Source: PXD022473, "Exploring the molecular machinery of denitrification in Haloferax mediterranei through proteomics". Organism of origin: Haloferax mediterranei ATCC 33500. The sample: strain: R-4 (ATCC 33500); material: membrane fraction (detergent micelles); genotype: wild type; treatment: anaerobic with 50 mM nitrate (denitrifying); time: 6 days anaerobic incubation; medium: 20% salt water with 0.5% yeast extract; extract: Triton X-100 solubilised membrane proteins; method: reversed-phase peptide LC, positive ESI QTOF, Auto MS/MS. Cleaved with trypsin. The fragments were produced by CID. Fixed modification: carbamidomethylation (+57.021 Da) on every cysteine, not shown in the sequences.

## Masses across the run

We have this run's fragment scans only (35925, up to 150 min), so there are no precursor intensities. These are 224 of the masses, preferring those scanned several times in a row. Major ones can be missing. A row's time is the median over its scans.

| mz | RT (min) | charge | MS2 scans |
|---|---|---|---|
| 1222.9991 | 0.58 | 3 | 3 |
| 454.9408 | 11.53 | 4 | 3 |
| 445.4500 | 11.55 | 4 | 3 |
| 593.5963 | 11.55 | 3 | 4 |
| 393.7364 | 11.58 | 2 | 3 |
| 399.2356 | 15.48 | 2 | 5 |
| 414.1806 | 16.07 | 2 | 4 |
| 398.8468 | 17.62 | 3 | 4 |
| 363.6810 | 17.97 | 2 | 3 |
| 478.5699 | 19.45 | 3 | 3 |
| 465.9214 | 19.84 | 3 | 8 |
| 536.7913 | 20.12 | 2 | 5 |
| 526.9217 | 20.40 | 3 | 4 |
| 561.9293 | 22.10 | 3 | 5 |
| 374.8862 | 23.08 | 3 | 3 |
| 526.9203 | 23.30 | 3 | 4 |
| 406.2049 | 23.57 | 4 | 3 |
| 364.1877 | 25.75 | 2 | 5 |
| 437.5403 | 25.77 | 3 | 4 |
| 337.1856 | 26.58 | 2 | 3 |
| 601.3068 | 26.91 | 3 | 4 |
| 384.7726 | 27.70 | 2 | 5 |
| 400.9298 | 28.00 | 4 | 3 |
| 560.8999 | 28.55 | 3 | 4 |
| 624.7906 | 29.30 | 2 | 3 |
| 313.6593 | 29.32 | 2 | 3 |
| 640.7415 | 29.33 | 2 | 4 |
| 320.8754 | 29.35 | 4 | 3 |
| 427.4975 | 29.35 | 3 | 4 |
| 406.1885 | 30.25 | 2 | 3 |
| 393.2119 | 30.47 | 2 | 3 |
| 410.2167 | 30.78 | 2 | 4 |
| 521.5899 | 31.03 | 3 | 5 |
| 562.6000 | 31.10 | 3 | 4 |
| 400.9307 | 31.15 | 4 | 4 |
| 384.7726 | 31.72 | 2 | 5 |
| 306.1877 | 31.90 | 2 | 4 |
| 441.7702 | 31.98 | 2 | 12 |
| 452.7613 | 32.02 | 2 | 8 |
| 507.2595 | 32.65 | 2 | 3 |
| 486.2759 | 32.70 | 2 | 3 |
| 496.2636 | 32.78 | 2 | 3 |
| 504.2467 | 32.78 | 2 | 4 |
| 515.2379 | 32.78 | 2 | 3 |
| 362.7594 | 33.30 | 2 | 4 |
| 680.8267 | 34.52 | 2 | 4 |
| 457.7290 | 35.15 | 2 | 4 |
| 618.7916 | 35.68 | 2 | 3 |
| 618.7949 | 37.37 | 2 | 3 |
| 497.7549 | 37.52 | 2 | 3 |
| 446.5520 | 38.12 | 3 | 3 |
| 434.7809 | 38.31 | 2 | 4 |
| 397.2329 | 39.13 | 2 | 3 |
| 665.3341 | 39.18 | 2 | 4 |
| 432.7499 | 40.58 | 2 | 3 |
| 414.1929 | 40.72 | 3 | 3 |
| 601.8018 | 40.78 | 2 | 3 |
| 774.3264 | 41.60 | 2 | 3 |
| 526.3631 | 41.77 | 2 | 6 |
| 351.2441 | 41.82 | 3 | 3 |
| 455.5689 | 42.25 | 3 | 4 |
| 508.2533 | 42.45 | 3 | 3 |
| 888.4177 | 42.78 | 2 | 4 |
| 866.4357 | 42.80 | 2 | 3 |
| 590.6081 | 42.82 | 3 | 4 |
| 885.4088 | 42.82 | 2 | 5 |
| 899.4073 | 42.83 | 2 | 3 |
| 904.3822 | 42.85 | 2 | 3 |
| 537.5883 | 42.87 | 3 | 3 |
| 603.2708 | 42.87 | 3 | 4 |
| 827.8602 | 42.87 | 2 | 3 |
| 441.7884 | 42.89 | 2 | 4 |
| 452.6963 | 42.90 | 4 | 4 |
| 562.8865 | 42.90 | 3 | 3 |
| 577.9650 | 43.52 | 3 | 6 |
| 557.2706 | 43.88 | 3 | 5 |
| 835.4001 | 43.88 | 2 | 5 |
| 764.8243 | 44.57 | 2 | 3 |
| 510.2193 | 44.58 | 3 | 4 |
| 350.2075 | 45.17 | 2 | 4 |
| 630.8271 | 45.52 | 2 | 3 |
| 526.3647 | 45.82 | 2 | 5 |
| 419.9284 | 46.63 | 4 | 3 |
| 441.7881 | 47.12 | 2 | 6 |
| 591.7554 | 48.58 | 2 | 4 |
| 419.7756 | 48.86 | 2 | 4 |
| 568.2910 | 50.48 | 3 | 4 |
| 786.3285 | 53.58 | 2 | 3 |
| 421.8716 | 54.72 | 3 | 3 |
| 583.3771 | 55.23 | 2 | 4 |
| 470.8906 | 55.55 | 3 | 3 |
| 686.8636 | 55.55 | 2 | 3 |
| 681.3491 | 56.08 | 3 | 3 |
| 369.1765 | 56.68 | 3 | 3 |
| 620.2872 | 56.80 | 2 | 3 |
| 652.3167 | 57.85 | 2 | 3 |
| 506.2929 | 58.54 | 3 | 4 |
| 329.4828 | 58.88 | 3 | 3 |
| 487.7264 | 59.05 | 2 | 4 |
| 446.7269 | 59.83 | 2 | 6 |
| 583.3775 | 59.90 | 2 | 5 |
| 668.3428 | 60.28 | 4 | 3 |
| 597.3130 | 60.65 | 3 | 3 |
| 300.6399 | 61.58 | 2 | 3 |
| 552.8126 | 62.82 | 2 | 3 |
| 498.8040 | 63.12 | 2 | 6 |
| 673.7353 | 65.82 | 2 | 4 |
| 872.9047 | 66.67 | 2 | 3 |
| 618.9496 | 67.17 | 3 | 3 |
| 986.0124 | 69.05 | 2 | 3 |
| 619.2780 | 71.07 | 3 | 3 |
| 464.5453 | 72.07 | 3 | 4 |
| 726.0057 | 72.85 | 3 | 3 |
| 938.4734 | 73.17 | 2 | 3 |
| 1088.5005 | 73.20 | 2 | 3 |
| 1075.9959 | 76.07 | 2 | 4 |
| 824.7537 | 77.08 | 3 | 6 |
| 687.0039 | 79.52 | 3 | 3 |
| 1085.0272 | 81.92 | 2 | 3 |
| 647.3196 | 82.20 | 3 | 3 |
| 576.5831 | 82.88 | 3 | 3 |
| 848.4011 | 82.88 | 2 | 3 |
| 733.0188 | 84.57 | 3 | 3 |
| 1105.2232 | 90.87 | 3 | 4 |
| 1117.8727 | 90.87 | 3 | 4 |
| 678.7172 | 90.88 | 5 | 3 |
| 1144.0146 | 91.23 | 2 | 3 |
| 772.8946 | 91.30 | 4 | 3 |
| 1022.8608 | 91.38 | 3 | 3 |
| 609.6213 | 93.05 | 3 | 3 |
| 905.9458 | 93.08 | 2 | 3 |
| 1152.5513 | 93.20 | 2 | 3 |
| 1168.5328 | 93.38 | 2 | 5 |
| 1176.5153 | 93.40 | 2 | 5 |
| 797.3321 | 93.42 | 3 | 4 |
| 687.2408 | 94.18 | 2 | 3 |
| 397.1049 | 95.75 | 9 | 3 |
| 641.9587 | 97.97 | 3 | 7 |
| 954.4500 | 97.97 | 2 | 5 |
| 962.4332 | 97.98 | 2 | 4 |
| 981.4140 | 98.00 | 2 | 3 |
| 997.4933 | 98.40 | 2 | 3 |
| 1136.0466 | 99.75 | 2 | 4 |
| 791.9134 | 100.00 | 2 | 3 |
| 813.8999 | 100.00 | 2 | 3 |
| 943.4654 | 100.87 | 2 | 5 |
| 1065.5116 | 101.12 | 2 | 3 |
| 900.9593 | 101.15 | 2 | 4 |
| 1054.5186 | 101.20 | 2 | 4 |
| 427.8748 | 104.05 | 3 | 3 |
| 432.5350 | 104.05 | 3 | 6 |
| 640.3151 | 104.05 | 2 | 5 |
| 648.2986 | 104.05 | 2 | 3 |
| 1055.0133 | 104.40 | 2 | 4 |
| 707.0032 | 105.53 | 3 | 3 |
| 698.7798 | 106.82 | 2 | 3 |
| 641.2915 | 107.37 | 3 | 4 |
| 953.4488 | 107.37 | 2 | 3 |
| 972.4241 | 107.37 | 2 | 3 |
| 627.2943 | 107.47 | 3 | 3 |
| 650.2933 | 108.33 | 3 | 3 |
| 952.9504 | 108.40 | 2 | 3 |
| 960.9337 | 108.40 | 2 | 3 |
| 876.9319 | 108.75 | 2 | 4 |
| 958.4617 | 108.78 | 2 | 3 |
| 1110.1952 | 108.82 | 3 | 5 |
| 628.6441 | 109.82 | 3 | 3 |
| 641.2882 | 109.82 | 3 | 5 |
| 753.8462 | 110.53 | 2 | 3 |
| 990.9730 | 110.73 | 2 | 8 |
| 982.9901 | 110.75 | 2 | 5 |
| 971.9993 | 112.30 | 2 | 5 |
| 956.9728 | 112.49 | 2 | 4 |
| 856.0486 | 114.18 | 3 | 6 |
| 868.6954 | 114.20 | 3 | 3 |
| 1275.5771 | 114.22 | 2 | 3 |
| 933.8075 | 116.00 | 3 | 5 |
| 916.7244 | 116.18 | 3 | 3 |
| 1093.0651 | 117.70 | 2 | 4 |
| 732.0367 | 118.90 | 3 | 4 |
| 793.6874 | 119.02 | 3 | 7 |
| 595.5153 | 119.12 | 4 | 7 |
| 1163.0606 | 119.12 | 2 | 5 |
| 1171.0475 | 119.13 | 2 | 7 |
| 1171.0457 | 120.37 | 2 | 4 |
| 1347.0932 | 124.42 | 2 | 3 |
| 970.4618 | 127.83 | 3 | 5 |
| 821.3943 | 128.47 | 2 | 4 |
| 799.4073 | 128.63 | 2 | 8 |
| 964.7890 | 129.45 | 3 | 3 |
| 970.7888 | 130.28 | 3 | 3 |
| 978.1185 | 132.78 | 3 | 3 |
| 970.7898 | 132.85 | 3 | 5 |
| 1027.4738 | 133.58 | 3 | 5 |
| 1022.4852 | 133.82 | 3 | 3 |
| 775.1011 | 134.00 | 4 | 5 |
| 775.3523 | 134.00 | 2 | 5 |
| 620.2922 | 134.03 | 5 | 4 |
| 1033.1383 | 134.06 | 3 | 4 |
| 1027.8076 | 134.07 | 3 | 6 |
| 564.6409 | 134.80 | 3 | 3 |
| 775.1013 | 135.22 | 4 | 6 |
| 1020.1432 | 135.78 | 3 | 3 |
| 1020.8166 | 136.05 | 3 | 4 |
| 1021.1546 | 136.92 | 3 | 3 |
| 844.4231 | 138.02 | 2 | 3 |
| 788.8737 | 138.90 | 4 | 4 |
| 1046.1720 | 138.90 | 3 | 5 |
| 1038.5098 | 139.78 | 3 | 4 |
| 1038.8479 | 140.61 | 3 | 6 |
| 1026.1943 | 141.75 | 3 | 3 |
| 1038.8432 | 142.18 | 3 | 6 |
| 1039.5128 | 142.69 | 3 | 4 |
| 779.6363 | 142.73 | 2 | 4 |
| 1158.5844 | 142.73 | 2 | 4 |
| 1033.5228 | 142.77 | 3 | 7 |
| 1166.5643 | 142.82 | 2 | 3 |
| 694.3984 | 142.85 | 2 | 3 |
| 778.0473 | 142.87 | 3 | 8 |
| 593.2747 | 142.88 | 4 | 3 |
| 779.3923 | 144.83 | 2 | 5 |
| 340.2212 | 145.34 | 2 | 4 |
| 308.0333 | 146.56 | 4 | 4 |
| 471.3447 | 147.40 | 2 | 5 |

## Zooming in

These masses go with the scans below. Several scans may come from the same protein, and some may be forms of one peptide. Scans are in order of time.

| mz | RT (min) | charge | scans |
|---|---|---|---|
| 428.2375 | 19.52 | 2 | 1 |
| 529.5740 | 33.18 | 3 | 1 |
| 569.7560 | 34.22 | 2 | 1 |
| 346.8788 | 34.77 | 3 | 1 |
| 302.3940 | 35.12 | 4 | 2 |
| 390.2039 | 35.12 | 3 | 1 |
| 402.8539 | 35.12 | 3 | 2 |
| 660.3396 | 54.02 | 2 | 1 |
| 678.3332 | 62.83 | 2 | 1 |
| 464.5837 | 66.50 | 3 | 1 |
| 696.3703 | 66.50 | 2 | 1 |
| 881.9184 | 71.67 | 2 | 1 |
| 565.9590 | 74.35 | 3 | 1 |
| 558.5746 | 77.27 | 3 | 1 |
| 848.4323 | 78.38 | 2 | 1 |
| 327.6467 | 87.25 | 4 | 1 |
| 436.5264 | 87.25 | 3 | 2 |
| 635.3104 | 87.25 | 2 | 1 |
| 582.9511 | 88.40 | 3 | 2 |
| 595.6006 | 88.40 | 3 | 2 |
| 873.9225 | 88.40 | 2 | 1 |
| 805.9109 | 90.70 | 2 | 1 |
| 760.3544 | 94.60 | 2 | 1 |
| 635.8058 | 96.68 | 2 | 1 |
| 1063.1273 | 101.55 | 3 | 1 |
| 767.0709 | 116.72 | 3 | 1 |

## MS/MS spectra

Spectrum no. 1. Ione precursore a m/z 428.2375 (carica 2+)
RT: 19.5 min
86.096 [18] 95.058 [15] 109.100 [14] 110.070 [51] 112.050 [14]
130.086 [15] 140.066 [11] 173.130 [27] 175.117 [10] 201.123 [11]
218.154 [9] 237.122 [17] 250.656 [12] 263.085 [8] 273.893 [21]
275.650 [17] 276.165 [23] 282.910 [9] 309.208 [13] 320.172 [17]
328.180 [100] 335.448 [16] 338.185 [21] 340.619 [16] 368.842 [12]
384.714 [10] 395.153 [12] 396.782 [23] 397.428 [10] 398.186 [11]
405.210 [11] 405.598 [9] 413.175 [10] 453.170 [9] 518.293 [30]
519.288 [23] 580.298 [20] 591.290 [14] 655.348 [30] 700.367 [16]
Assignments: 328.180: y5++, 110.070: imm H, 518.293: y4, 655.348: y5, 173.130: a2, 276.165: y2, 338.185: b3, 580.298: b5, 86.096: imm L/I, 320.172: b3-H2O, 405.210: y3, 201.123: b2, 175.117: y1, 384.714: y6++
Leading candidate: SIHIETR
Match probability: 99%
Source protein: Gas vesicle protein H (gvpH, Q02233)

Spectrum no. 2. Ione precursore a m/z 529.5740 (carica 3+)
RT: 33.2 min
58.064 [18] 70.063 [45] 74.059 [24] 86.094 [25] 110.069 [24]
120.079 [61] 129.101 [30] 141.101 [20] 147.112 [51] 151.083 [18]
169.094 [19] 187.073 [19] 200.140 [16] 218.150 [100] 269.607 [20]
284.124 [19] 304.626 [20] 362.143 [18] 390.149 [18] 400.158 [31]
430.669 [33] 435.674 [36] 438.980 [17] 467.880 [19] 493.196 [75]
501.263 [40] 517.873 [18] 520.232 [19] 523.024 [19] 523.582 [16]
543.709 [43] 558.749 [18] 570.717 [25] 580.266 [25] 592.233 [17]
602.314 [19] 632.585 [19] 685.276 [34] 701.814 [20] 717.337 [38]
Assignments: 218.150: y2, 493.196: b8++, 120.079: imm F, 147.112: y1, 70.063: imm P, 543.709: b9++, 501.263: y5, 717.337: y7, 435.674: b7++, 685.276: b12++, 400.158: internal FHD, 129.101: y1-H2O, 110.069: imm H, 74.059: y1++, 304.626: b5++, 284.124: internal PAD, 602.314: y6, 187.073: b2, 362.143: b6++, 558.749: y10++, 592.233: b10++, 200.140: y2-H2O
Leading candidate: GEHFHDFDTPADAK
Match probability: 90%
Source protein: FAD-binding protein (HFX_1807, I3R5K1)

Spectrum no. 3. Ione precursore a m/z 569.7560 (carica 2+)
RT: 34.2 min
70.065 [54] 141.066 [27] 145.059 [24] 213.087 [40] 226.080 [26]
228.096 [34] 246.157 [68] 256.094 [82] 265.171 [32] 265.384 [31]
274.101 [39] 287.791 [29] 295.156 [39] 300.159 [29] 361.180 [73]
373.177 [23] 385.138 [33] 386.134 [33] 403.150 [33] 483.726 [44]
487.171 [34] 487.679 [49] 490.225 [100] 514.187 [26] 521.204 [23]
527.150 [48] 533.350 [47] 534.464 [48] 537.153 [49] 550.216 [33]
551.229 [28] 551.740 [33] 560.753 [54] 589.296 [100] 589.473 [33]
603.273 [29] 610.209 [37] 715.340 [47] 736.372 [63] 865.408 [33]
Assignments: 490.225: y4, 589.296: y5, 256.094: b3-H2O, 361.180: y3, 246.157: y2, 736.372: y6, 560.753: parent-H2O++, 483.726: y8++, 295.156: y5++, 274.101: b3, 865.408: y7, 550.216: b5, 385.138: b4-H2O, 403.150: b4, 145.059: a2
Leading candidate: DGTEFVEDAR
Match probability: 99%
Source protein: FAD-binding protein (HFX_1807, I3R5K1)

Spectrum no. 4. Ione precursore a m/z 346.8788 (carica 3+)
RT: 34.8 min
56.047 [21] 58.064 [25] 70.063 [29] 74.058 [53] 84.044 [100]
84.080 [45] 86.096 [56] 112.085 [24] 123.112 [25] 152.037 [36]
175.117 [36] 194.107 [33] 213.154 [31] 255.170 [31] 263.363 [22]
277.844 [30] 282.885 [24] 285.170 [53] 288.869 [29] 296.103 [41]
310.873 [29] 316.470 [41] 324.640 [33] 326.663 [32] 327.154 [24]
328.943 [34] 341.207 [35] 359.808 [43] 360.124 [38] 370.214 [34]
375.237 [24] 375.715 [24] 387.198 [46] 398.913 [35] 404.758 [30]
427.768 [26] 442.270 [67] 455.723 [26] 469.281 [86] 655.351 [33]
Assignments: 84.044: imm E-H2O, 469.281: y8++, 442.270: y4, 86.096: imm L/I, 74.058: a1, 387.198: b3, 175.117: y1, 404.758: y7++, 70.063: imm P, 112.085: imm R-NH3, 375.715: b7-NH3++
Leading candidate: TERPLGLPR
Match probability: 90%
Source protein: Metal cation transporter (HFX_0508, I3R1X5)

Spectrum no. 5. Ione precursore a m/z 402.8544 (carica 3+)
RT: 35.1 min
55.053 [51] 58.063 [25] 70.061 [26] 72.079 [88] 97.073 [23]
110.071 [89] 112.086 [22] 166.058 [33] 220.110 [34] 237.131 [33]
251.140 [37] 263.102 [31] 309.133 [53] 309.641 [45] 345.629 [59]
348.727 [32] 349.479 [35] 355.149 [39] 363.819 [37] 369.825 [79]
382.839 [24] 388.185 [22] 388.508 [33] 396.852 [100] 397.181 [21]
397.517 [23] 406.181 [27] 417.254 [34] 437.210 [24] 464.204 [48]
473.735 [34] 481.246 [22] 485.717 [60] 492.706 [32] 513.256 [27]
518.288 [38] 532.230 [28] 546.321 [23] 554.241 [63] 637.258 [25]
Assignments: no assignments
Leading candidate: unassigned

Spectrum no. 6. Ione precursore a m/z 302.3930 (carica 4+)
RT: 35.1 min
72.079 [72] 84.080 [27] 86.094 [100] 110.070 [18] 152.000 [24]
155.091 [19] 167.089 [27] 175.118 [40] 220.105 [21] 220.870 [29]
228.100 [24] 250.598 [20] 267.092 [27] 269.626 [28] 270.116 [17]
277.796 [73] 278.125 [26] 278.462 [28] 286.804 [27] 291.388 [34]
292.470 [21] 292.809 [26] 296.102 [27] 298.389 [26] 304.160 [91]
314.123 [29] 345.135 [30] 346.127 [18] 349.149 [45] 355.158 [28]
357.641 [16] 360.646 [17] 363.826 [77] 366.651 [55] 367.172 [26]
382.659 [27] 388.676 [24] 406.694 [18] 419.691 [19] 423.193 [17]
Assignments: 86.094: imm L/I, 304.160: y2, 72.079: imm V, 175.118: y1, 345.135: b6++, 419.691: y7-NH3++, 110.070: imm H, 423.193: b4
Leading candidate: VHDALDTIER plus a calcium ion in place of two protons (+37.947 Da), site not determined
Match probability: 25%
Source protein: Respiratory nitrate reductase subunit beta (narH, I3R9M8), if the peptide is right

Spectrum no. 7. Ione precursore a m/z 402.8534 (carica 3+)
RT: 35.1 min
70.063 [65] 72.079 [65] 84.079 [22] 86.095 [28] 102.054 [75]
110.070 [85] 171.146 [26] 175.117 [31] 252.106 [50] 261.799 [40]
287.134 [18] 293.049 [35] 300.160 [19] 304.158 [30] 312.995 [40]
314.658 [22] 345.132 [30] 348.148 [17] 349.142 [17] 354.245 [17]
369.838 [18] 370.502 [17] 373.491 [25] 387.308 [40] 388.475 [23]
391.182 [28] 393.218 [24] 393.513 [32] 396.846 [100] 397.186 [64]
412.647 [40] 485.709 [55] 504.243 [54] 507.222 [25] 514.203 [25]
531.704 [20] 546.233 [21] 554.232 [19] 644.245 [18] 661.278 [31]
Assignments: 396.846: parent-H2O+++, 110.070: imm H, 102.054: imm E, 72.079: imm V, 485.709: y8++, 175.117: y1, 345.132: b6++, 304.158: y2, 86.095: imm L/I, 554.232: y9++, 287.134: y2-NH3
Leading candidate: VHDALDTIER plus a calcium ion in place of two protons (+37.947 Da), site not determined
Match probability: 90%
Source protein: Respiratory nitrate reductase subunit beta (narH, I3R9M8)

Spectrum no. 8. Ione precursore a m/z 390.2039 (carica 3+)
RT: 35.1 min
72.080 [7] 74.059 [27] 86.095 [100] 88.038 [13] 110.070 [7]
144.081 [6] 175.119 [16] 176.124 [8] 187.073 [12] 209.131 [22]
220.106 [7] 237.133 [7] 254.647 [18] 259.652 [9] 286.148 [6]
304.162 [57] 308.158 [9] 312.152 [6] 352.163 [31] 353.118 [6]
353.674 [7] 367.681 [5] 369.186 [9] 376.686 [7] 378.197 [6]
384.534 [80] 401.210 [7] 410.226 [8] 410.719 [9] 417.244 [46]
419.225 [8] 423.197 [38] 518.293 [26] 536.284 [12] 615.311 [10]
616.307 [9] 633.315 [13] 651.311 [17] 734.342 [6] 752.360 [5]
Assignments: 86.095: imm L/I, 384.534: parent-NH3+++, 304.162: y2, 417.244: y3, 423.197: b4, 352.163: b3, 74.059: imm T, 518.293: y4, 209.131: y3++, 651.311: b6, 175.119: y1, 633.315: y5, 187.073: internal DA, 536.284: b5, 615.311: y5-H2O, 259.652: y4++, 308.158: y5-H2O++, 110.070: imm H, 237.133: b2, 376.686: b7++, 72.080: imm V, 286.148: y2-H2O, 734.342: b7-H2O, 752.360: b7, 367.681: b7-H2O++
Leading candidate: VHDALDTIER
Match probability: 99%
Source protein: Respiratory nitrate reductase subunit beta (narH, I3R9M8)

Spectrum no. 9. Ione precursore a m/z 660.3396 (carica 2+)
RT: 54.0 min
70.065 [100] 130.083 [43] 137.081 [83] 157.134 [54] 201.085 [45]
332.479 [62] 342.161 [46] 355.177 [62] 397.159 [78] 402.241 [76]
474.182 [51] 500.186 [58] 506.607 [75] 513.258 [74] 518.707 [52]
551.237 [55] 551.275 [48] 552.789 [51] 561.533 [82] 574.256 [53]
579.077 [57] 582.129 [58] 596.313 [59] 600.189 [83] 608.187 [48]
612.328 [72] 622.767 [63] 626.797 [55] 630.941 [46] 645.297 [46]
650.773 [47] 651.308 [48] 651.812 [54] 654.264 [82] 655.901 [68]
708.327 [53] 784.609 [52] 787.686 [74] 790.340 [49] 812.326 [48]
Assignments: 513.258: b5, 612.328: b6, 157.134: a2, 651.812: parent-NH3++, 708.327: y6, 651.308: y5
Leading candidate: AIAEQVGVDDFR
Match probability: 90%
Source protein: P-type Cu(+) transporter (zntA1, I3RAY9)

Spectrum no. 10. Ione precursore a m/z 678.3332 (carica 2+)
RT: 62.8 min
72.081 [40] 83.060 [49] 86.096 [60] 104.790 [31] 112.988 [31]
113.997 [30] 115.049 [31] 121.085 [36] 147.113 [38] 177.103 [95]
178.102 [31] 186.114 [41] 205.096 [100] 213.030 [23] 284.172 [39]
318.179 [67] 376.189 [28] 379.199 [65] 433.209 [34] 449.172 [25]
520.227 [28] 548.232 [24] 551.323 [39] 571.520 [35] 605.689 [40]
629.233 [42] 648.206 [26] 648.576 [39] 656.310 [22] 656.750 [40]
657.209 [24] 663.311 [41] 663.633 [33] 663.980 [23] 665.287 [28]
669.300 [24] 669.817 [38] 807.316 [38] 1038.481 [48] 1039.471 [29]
Assignments: 205.096: b2, 177.103: a2, 318.179: b3, 86.096: imm L/I, 1038.481: y9, 551.323: y5, 284.172: y2, 147.113: y1, 669.817: parent-NH3++, 433.209: b4, 548.232: b5
Leading candidate: GFLDDEQGPIHK
Match probability: 99%
Source protein: Respiratory nitrate reductase subunit beta (narH, I3R9M8)

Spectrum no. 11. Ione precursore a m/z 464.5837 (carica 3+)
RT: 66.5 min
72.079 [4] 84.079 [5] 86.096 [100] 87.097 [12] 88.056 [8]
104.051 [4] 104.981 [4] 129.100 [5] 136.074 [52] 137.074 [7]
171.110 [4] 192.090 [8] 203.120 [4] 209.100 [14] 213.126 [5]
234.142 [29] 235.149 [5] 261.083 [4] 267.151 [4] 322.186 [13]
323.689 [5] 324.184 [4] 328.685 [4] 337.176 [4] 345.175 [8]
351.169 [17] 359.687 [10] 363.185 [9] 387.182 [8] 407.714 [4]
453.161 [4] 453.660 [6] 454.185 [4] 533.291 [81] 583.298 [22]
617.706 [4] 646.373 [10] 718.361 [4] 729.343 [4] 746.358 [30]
Assignments: 86.096: imm L/I, 533.291: y5, 136.074: imm Y, 746.358: b6, 234.142: y2, 583.298: b5, 209.100: b2, 322.186: b3, 646.373: y6, 363.185: y3, 345.175: y3-H2O, 387.182: internal GIES, 323.689: y6++, 84.079: imm K-NH3, 718.361: a6, 267.151: y5++, 729.343: b6-NH3
Leading candidate: AHLFNYLGIESK
Match probability: 99%
Source protein: FAD-binding protein (HFX_1807, I3R5K1)

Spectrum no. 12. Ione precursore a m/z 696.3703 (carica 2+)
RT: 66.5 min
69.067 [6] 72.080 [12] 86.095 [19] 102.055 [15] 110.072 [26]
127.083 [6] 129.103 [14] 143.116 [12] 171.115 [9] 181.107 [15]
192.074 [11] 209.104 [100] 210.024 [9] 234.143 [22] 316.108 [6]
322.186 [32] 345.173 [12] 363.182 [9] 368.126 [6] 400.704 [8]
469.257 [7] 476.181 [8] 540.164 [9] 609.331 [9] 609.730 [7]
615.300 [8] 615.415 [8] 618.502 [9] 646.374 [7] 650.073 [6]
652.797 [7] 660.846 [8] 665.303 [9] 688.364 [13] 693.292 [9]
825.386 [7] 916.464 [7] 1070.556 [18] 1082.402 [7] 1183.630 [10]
The same neutral mass as scan 11, in a different charge state and at about the same time. The peaks in common include scan 11's b2, b3, y2, y3 and y6.
Assignments: 209.104: b2, 322.186: b3, 110.072: imm H, 234.143: y2, 86.095: imm L/I, 1070.556: y9, 181.107: a2, 102.055: imm E, 129.103: y1-H2O, 345.173: y3-H2O, 1183.630: y10, 363.182: y3, 660.846: y11++, 469.257: b4, 646.374: y6, 916.464: b8
Leading candidate: AHLFNYLGIESK
Match probability: 99%
Source protein: FAD-binding protein (HFX_1807, I3R5K1)

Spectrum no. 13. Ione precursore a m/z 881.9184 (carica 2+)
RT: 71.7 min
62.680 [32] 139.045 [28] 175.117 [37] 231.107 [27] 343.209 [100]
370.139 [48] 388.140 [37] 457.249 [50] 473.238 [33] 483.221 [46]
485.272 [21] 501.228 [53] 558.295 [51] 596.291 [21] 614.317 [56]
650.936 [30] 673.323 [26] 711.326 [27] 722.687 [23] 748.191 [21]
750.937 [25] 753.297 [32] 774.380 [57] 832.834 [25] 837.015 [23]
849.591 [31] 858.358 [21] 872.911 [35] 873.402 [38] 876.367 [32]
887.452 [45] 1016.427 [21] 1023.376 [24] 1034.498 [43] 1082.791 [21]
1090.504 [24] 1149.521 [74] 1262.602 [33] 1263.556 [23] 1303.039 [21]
Assignments: 343.209: y3, 1149.521: y10, 774.380: y7, 614.317: b7, 501.228: b6, 558.295: y5, 457.249: y4, 370.139: b5-H2O, 483.221: b6-H2O, 887.452: y8, 1034.498: y9, 873.402: parent-NH3++, 388.140: b5, 175.117: y1, 872.911: parent-H2O++, 1262.602: y11, 876.367: b9, 711.326: b8-H2O, 673.323: y6, 1090.504: b11, 858.358: b9-H2O
Leading candidate: GGGSELLDM[Oxidation]LTDTNPAR
Match probability: 99%
Source protein: Respiratory nitrate reductase subunit beta (narH, I3R9M8)

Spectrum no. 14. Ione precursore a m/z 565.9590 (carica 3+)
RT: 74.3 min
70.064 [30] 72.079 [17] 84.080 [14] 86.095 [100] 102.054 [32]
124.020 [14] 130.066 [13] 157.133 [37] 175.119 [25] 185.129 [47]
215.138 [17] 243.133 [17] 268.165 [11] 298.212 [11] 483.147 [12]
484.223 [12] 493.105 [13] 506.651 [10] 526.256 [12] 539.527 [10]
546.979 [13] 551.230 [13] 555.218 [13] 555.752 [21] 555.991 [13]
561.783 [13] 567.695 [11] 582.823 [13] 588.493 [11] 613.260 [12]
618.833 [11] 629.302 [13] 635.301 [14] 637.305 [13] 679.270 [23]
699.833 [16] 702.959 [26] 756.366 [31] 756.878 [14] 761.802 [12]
Assignments: 86.095: imm L/I, 185.129: b2, 157.133: a2, 102.054: imm E, 756.366: y13++, 175.119: y1, 215.138: internal TL, 243.133: internal LE, 699.833: y12++, 635.301: y11++, 613.260: y5, 484.223: y4, 298.212: b3
Leading candidate: AILETLAEIEEDGHR
Match probability: 90%
Source protein: Gas vesicle protein H (gvpH, Q02233)

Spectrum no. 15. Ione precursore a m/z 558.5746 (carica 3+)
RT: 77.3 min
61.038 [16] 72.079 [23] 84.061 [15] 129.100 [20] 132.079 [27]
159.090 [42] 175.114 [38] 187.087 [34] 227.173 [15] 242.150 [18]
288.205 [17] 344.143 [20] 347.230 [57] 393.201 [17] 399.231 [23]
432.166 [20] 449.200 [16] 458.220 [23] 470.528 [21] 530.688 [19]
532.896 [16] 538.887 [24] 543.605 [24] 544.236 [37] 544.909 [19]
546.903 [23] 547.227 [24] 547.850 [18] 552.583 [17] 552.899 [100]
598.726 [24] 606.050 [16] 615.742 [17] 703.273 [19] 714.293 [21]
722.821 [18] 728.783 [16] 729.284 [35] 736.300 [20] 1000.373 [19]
Assignments: no assignments
Leading candidate: unknown

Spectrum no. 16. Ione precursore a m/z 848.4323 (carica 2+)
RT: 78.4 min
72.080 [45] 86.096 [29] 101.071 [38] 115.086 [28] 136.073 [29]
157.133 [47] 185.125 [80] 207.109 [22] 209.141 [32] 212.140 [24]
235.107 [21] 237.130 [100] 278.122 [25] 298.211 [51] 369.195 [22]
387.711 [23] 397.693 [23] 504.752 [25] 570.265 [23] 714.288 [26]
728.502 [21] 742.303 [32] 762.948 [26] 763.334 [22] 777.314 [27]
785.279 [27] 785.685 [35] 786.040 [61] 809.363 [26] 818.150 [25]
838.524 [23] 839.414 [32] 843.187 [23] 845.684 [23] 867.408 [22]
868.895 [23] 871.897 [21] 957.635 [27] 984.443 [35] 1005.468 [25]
Assignments: 185.125: b2, 298.211: b3, 157.133: a2, 984.443: y8, 839.414: parent-H2O++, 742.303: y6, 86.096: imm L/I, 369.195: y3
Leading candidate: AILETLAEIEEDGHR
Match probability: 90%
Source protein: Gas vesicle protein H (gvpH, Q02233)

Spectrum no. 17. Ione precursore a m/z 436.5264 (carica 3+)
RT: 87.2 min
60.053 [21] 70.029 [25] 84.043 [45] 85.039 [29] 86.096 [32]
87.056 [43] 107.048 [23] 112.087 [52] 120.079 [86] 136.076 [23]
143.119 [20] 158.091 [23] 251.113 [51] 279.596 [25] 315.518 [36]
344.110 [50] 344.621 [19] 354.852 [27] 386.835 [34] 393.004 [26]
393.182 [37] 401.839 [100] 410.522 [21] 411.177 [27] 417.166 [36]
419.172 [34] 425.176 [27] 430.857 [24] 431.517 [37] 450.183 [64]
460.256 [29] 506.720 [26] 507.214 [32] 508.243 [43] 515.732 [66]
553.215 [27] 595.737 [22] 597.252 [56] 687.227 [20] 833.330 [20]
Assignments: 120.079: imm F, 515.732: y8++, 450.183: y7-H2O++, 597.252: y9++, 112.087: imm R-NH3, 87.056: a1, 508.243: y4, 507.214: y8-NH3++, 86.096: imm L/I, 506.720: y8-H2O++, 136.076: imm Y, 158.091: y1-NH3, 687.227: b5
Leading candidate: NYLEELFGER plus a calcium ion in place of two protons (+37.947 Da), site not determined
Match probability: 25%
Source protein: Respiratory nitrate reductase subunit beta (narH, I3R9M8), if the peptide is right

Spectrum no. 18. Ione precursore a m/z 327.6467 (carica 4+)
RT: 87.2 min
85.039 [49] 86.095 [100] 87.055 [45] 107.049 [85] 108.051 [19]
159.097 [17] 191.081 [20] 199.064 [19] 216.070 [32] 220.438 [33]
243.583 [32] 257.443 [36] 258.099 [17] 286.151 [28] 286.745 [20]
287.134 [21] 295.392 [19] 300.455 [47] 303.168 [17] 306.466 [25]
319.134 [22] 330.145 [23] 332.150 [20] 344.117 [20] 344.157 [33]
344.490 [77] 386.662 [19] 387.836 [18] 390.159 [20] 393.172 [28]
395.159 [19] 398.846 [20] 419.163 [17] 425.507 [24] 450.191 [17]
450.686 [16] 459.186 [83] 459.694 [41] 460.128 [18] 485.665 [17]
Assignments: no assignments
Leading candidate: unknown

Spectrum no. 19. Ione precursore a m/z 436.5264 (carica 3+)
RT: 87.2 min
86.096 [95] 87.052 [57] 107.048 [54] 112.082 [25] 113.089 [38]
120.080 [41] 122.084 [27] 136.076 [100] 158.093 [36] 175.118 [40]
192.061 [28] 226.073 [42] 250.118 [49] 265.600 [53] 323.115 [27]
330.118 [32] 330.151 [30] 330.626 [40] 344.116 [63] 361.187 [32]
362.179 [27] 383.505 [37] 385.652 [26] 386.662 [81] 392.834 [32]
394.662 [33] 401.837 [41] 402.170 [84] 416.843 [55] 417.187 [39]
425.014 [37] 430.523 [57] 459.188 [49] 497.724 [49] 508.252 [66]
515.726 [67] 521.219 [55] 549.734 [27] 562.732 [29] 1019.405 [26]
Assignments: 136.076: imm Y, 86.096: imm L/I, 515.726: y8++, 508.252: y4, 430.523: parent-H2O+++, 459.188: y7++, 250.118: a2, 120.080: imm F, 175.118: y1, 158.093: y1-NH3, 394.662: y6++, 361.187: y3
Leading candidate: NYLEELFGER with a calcium ion in place of two protons (+37.947 Da) (unlocalised)
Match probability: 90%
Source protein: Respiratory nitrate reductase subunit beta (narH, I3R9M8)

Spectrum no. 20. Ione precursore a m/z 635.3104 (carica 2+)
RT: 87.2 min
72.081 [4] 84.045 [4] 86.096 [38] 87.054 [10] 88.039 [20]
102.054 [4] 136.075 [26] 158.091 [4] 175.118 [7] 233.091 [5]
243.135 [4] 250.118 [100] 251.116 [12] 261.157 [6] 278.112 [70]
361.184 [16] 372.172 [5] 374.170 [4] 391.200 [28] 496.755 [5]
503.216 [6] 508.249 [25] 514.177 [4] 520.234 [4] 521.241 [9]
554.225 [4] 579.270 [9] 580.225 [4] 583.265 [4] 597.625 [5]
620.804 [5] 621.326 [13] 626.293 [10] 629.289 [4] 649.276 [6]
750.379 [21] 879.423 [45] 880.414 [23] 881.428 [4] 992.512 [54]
Relative to scan 19, this peptide measures about 37.95 Da lighter. Shared peaks include scan 19's y1, y3 and y4. Shifted by that mass, divided by the ion's charge: that scan's y8++ to 496.755.
Assignments: 250.118: a2, 278.112: b2, 992.512: y8, 879.423: y7, 86.096: imm L/I, 391.200: b3, 136.075: imm Y, 508.249: y4, 750.379: y6, 361.184: y3, 621.326: y5, 626.293: parent-H2O++, 87.054: a1, 175.118: y1, 503.216: b4-NH3, 261.157: internal LF, 649.276: b5, 496.755: y8++, 102.054: imm E, 243.135: internal LE, 520.234: b4, 374.170: b3-NH3, 84.045: imm E-H2O, 158.091: y1-NH3
Leading candidate: NYLEELFGER
Match probability: 99%
Source protein: Respiratory nitrate reductase subunit beta (narH, I3R9M8)

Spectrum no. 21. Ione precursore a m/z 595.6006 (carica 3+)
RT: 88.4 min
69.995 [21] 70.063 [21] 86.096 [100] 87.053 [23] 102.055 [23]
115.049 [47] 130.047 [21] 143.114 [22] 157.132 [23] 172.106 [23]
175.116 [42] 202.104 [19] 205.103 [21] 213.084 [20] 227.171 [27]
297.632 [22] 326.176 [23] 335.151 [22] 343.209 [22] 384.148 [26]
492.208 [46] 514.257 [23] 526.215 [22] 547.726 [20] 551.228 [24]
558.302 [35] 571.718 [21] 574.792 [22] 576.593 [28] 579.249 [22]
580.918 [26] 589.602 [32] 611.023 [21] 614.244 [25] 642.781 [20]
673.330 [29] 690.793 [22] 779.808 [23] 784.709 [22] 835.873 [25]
Assignments: 86.096: imm L/I, 115.049: b2, 175.116: y1, 558.302: y5, 589.602: parent-H2O+++, 673.330: y6, 576.593: y16+++, 835.873: y15++, 172.106: y3++, 102.055: imm E, 326.176: y3-NH3, 343.209: y3, 70.063: imm P, 642.781: y11++
Leading candidate: GGGSELLDMLTDTNPAR with a calcium ion in place of two protons (+37.947 Da); the site is not settled
Match probability: 30%
Source protein: Respiratory nitrate reductase subunit beta (narH, I3R9M8), if the peptide is right

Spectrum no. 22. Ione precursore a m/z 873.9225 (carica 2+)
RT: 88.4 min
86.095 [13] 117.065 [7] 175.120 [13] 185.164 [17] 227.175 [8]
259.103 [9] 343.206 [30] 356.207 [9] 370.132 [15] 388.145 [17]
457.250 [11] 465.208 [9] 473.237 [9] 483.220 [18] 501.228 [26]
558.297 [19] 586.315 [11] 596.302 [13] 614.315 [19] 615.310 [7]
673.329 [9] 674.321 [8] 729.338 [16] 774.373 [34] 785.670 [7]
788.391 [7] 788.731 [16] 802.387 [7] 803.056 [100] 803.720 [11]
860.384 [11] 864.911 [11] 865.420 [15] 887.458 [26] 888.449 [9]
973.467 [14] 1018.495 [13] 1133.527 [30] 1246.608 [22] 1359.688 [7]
Against scan 13, this peptide measures about 15.99 Da lighter. Recurring here: that scan's b7, y1, y3, y4, y5, y6, y7 and y8. Shifted by that mass: that scan's b9 to 860.384, y9 to 1018.495, y10 to 1133.527, y11 to 1246.608.
Assignments: 774.373: y7, 343.206: y3, 1133.527: y10, 887.458: y8, 501.228: b6, 1246.608: y11, 558.297: y5, 614.315: b7, 483.220: b6-H2O, 388.145: b5, 729.338: b8, 370.132: b5-H2O, 865.420: parent-NH3++, 973.467: b10, 86.095: imm L/I, 596.302: b7-H2O, 175.120: y1, 1018.495: y9, 586.315: a7, 457.250: y4, 864.911: parent-H2O++, 860.384: b9, 473.237: a6, 673.329: y6, 259.103: b4, 227.175: internal LL, 1359.688: y12, 788.391: y14++
Leading candidate: GGGSELLDMLTDTNPAR
Match probability: 99%
Source protein: Respiratory nitrate reductase subunit beta (narH, I3R9M8)

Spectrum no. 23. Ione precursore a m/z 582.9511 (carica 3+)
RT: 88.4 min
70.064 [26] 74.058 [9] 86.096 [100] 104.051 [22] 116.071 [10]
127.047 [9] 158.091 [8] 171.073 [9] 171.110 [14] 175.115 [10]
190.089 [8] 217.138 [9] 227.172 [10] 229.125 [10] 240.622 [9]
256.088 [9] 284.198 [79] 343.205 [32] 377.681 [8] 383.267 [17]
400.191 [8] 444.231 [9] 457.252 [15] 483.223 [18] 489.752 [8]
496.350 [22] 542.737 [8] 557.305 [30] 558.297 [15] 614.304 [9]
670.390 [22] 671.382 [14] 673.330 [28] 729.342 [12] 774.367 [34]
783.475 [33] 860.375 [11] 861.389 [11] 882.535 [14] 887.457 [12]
Same neutral mass as scan 22, in a different charge state and at about the same time. Recurring here: scan 22's b8, b9, y3, y4, y5, y6, y7 and y8.
Assignments: 86.096: imm L/I, 774.367: y7, 343.205: y3, 673.330: y6, 70.064: imm P, 104.051: imm M, 483.223: b6-H2O, 457.252: y4, 558.297: y5, 729.342: b8, 887.457: y8, 860.375: b9, 229.125: y4++, 227.172: internal LL, 614.304: b7, 444.231: y8++, 158.091: y1-NH3
Leading candidate: GGGSELLDMLTDTNPAR
Match probability: 99%
Source protein: Respiratory nitrate reductase subunit beta (narH, I3R9M8)

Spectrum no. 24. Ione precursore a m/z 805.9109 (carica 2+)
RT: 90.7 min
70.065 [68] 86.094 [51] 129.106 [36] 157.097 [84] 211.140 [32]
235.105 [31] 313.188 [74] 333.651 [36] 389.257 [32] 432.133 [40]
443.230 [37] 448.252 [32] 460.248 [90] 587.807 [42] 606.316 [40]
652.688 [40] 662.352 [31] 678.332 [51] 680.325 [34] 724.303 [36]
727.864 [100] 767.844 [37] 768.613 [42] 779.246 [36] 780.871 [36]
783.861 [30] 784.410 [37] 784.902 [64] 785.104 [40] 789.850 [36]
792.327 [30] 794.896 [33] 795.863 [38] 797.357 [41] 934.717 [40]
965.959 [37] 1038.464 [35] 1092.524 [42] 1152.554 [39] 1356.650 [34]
Assignments: 727.864: y13++, 460.248: b4, 157.097: b1, 313.188: b3, 70.065: imm P, 86.094: imm L/I, 678.332: y12++, 1038.464: y9, 662.352: y6-NH3
Leading candidate: [Carbamyl]-LVGFLDDEQGPIHK
Match probability: 40%
Source protein: Respiratory nitrate reductase subunit beta (narH, I3R9M8), if the peptide is right

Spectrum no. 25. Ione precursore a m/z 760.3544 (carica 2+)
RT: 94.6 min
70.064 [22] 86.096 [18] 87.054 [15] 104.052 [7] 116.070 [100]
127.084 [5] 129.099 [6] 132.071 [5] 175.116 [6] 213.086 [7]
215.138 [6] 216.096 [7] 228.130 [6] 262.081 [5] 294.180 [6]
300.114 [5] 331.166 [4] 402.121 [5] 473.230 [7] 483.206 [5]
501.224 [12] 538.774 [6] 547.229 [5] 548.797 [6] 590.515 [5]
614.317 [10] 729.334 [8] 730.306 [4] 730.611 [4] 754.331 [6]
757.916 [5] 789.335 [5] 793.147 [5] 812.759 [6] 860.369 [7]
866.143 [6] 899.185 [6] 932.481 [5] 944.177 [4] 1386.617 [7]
Relative to scan 22, the neutral mass is about 227.14 Da lighter. Shared peaks include that scan's b6, b7, b8 and b9. Moved by the same mass: scan 22's y3 to 116.070 (y1 here), y5 to 331.166 (y3 here), y7 to 547.229 (y5 here).
Assignments: 116.070: y1, 70.064: imm P, 86.096: imm L/I, 87.054: a2, 501.224: b6, 614.317: b7, 729.334: b8, 213.086: y2-NH3, 216.096: internal TN, 473.230: a6, 104.052: imm M, 1386.617: b14-H2O, 860.369: b9, 215.138: internal LT, 483.206: b6-H2O, 547.229: y5, 331.166: y3
Leading candidate: GGGSELLDMLTDTNP
Match probability: 99%
Source protein: Respiratory nitrate reductase subunit beta (narH, I3R9M8)

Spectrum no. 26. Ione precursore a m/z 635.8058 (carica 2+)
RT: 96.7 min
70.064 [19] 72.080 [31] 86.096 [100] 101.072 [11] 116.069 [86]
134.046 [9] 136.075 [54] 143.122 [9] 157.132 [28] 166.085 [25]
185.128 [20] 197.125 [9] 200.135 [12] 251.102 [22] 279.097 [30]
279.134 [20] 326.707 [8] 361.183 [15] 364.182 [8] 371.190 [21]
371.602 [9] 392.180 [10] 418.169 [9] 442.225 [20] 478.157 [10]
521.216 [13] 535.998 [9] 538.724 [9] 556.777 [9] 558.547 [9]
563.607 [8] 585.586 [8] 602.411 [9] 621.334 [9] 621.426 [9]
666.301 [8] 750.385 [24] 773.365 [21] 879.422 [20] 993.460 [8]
Against scan 20, the neutral mass is about 0.99 Da heavier. Recurring here: that scan's y3, y5, y6 and y7. Moved by the same mass: scan 20's b2 to 279.097, b3 to 392.180, b4 to 521.216.
Assignments: 86.096: imm L/I, 136.075: imm Y, 279.097: b2, 750.385: y6, 251.102: a2, 879.422: y7, 361.183: y3, 521.216: b4, 392.180: b3, 621.334: y5, 364.182: a3
Leading candidate: N[Deamidated]YLEELFGER
Match probability: 98%
Source protein: Respiratory nitrate reductase subunit beta (narH, I3R9M8)

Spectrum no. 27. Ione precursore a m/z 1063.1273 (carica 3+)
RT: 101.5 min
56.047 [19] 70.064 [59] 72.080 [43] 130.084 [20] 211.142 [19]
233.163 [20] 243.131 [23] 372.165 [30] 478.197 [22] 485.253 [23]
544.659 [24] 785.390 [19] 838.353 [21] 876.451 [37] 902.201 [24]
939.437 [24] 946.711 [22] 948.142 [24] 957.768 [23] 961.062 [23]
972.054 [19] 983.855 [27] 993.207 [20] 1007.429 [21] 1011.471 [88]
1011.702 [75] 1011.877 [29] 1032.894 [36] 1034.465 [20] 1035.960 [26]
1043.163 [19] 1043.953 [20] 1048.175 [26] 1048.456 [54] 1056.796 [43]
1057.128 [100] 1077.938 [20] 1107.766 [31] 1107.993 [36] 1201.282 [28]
Assignments: no assignments
Leading candidate: unidentified

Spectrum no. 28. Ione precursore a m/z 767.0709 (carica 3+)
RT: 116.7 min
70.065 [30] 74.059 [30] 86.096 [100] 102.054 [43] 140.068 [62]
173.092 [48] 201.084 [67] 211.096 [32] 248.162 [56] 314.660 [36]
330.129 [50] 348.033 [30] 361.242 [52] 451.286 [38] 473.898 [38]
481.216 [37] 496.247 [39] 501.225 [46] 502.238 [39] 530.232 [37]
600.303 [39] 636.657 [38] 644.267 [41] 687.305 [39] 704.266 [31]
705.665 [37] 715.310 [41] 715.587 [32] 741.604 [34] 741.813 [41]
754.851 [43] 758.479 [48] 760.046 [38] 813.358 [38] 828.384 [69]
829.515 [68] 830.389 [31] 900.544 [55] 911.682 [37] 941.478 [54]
Assignments: 86.096: imm L/I, 828.384: b7, 829.515: y8, 201.084: b2, 248.162: y2, 900.544: y9, 941.478: b8, 361.242: y3, 330.129: b3, 173.092: a2, 758.479: y7, 102.054: imm E, 644.267: b5, 715.310: b6, 687.305: a6, 74.059: y1++
Leading candidate: AEEWQAIISAGDGAAAALNVLTK
Match probability: 99%
Source protein: FAD-binding protein (HFX_1807, I3R5K1)

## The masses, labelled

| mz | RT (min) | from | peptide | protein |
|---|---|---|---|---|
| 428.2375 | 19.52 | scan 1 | SIHIETR | gvpH |
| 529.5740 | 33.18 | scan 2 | GEHFHDFDTPADAK | FAD-binding protein (I3R5K1) |
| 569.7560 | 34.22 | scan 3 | DGTEFVEDAR | FAD-binding protein (I3R5K1) |
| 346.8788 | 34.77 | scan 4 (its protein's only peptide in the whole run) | TERPLGLPR | Metal cation transporter (I3R1X5) (rests on one peptide) |
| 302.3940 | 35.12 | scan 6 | VHDALDTIER + a calcium ion in place of two protons (+37.947 Da) (site open) (only a guess) | narH, if the peptide is right |
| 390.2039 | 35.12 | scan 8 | VHDALDTIER | narH |
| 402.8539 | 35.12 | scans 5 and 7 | VHDALDTIER, carrying a calcium ion in place of two protons (+37.947 Da) at an undetermined site | narH |
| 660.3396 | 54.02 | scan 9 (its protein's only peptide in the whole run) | AIAEQVGVDDFR | zntA1 (rests on one peptide) |
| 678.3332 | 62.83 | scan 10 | GFLDDEQGPIHK | narH |
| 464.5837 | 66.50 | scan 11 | AHLFNYLGIESK | FAD-binding protein (I3R5K1) |
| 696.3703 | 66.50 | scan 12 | AHLFNYLGIESK | FAD-binding protein (I3R5K1) |
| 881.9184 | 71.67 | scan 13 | GGGSELLDM[Oxidation]LTDTNPAR | narH |
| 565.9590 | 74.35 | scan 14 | AILETLAEIEEDGHR | gvpH |
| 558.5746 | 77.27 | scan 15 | not assigned | - |
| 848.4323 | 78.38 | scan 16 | AILETLAEIEEDGHR | gvpH |
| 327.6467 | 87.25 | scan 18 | not assigned | - |
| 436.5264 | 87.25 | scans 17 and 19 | NYLEELFGER with a calcium ion in place of two protons (+37.947 Da); the site is not settled | narH |
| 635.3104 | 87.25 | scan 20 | NYLEELFGER | narH |
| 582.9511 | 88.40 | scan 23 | GGGSELLDMLTDTNPAR | narH |
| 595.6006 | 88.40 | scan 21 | GGGSELLDMLTDTNPAR with a calcium ion in place of two protons (+37.947 Da) (unlocalised) (only a guess) | narH, if the peptide is right |
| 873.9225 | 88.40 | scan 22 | GGGSELLDMLTDTNPAR | narH |
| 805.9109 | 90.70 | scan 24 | [Carbamyl]-LVGFLDDEQGPIHK (only a guess) | narH, if the peptide is right |
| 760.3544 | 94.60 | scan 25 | GGGSELLDMLTDTNP | narH |
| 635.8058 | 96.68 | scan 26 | N[Deamidated]YLEELFGER | narH |
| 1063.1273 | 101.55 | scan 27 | not assigned | - |
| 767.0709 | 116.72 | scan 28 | AEEWQAIISAGDGAAAALNVLTK | FAD-binding protein (I3R5K1) |

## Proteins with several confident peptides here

- Scans 1, 14 and 16: 2 peptides of Gas vesicle protein H (gvpH, Q02233). These scans cover residues 62-76 and 131-137 of its 216 residues.
- Scans 2, 3, 11, 12 and 28: 4 peptides of FAD-binding protein (HFX_1807, I3R5K1). These scans cover residues 40-61, 146-168 and 171-184 of its 184 residues.
- Scans 7, 8, 10, 13, 19, 20, 22, 23, 25 and 26: 5 peptides of Respiratory nitrate reductase subunit beta (narH, I3R9M8). These scans cover residues 241-252, 299-318 and 326-342 of its 352 residues. Scans 6, 17, 21 and 24 may belong here too.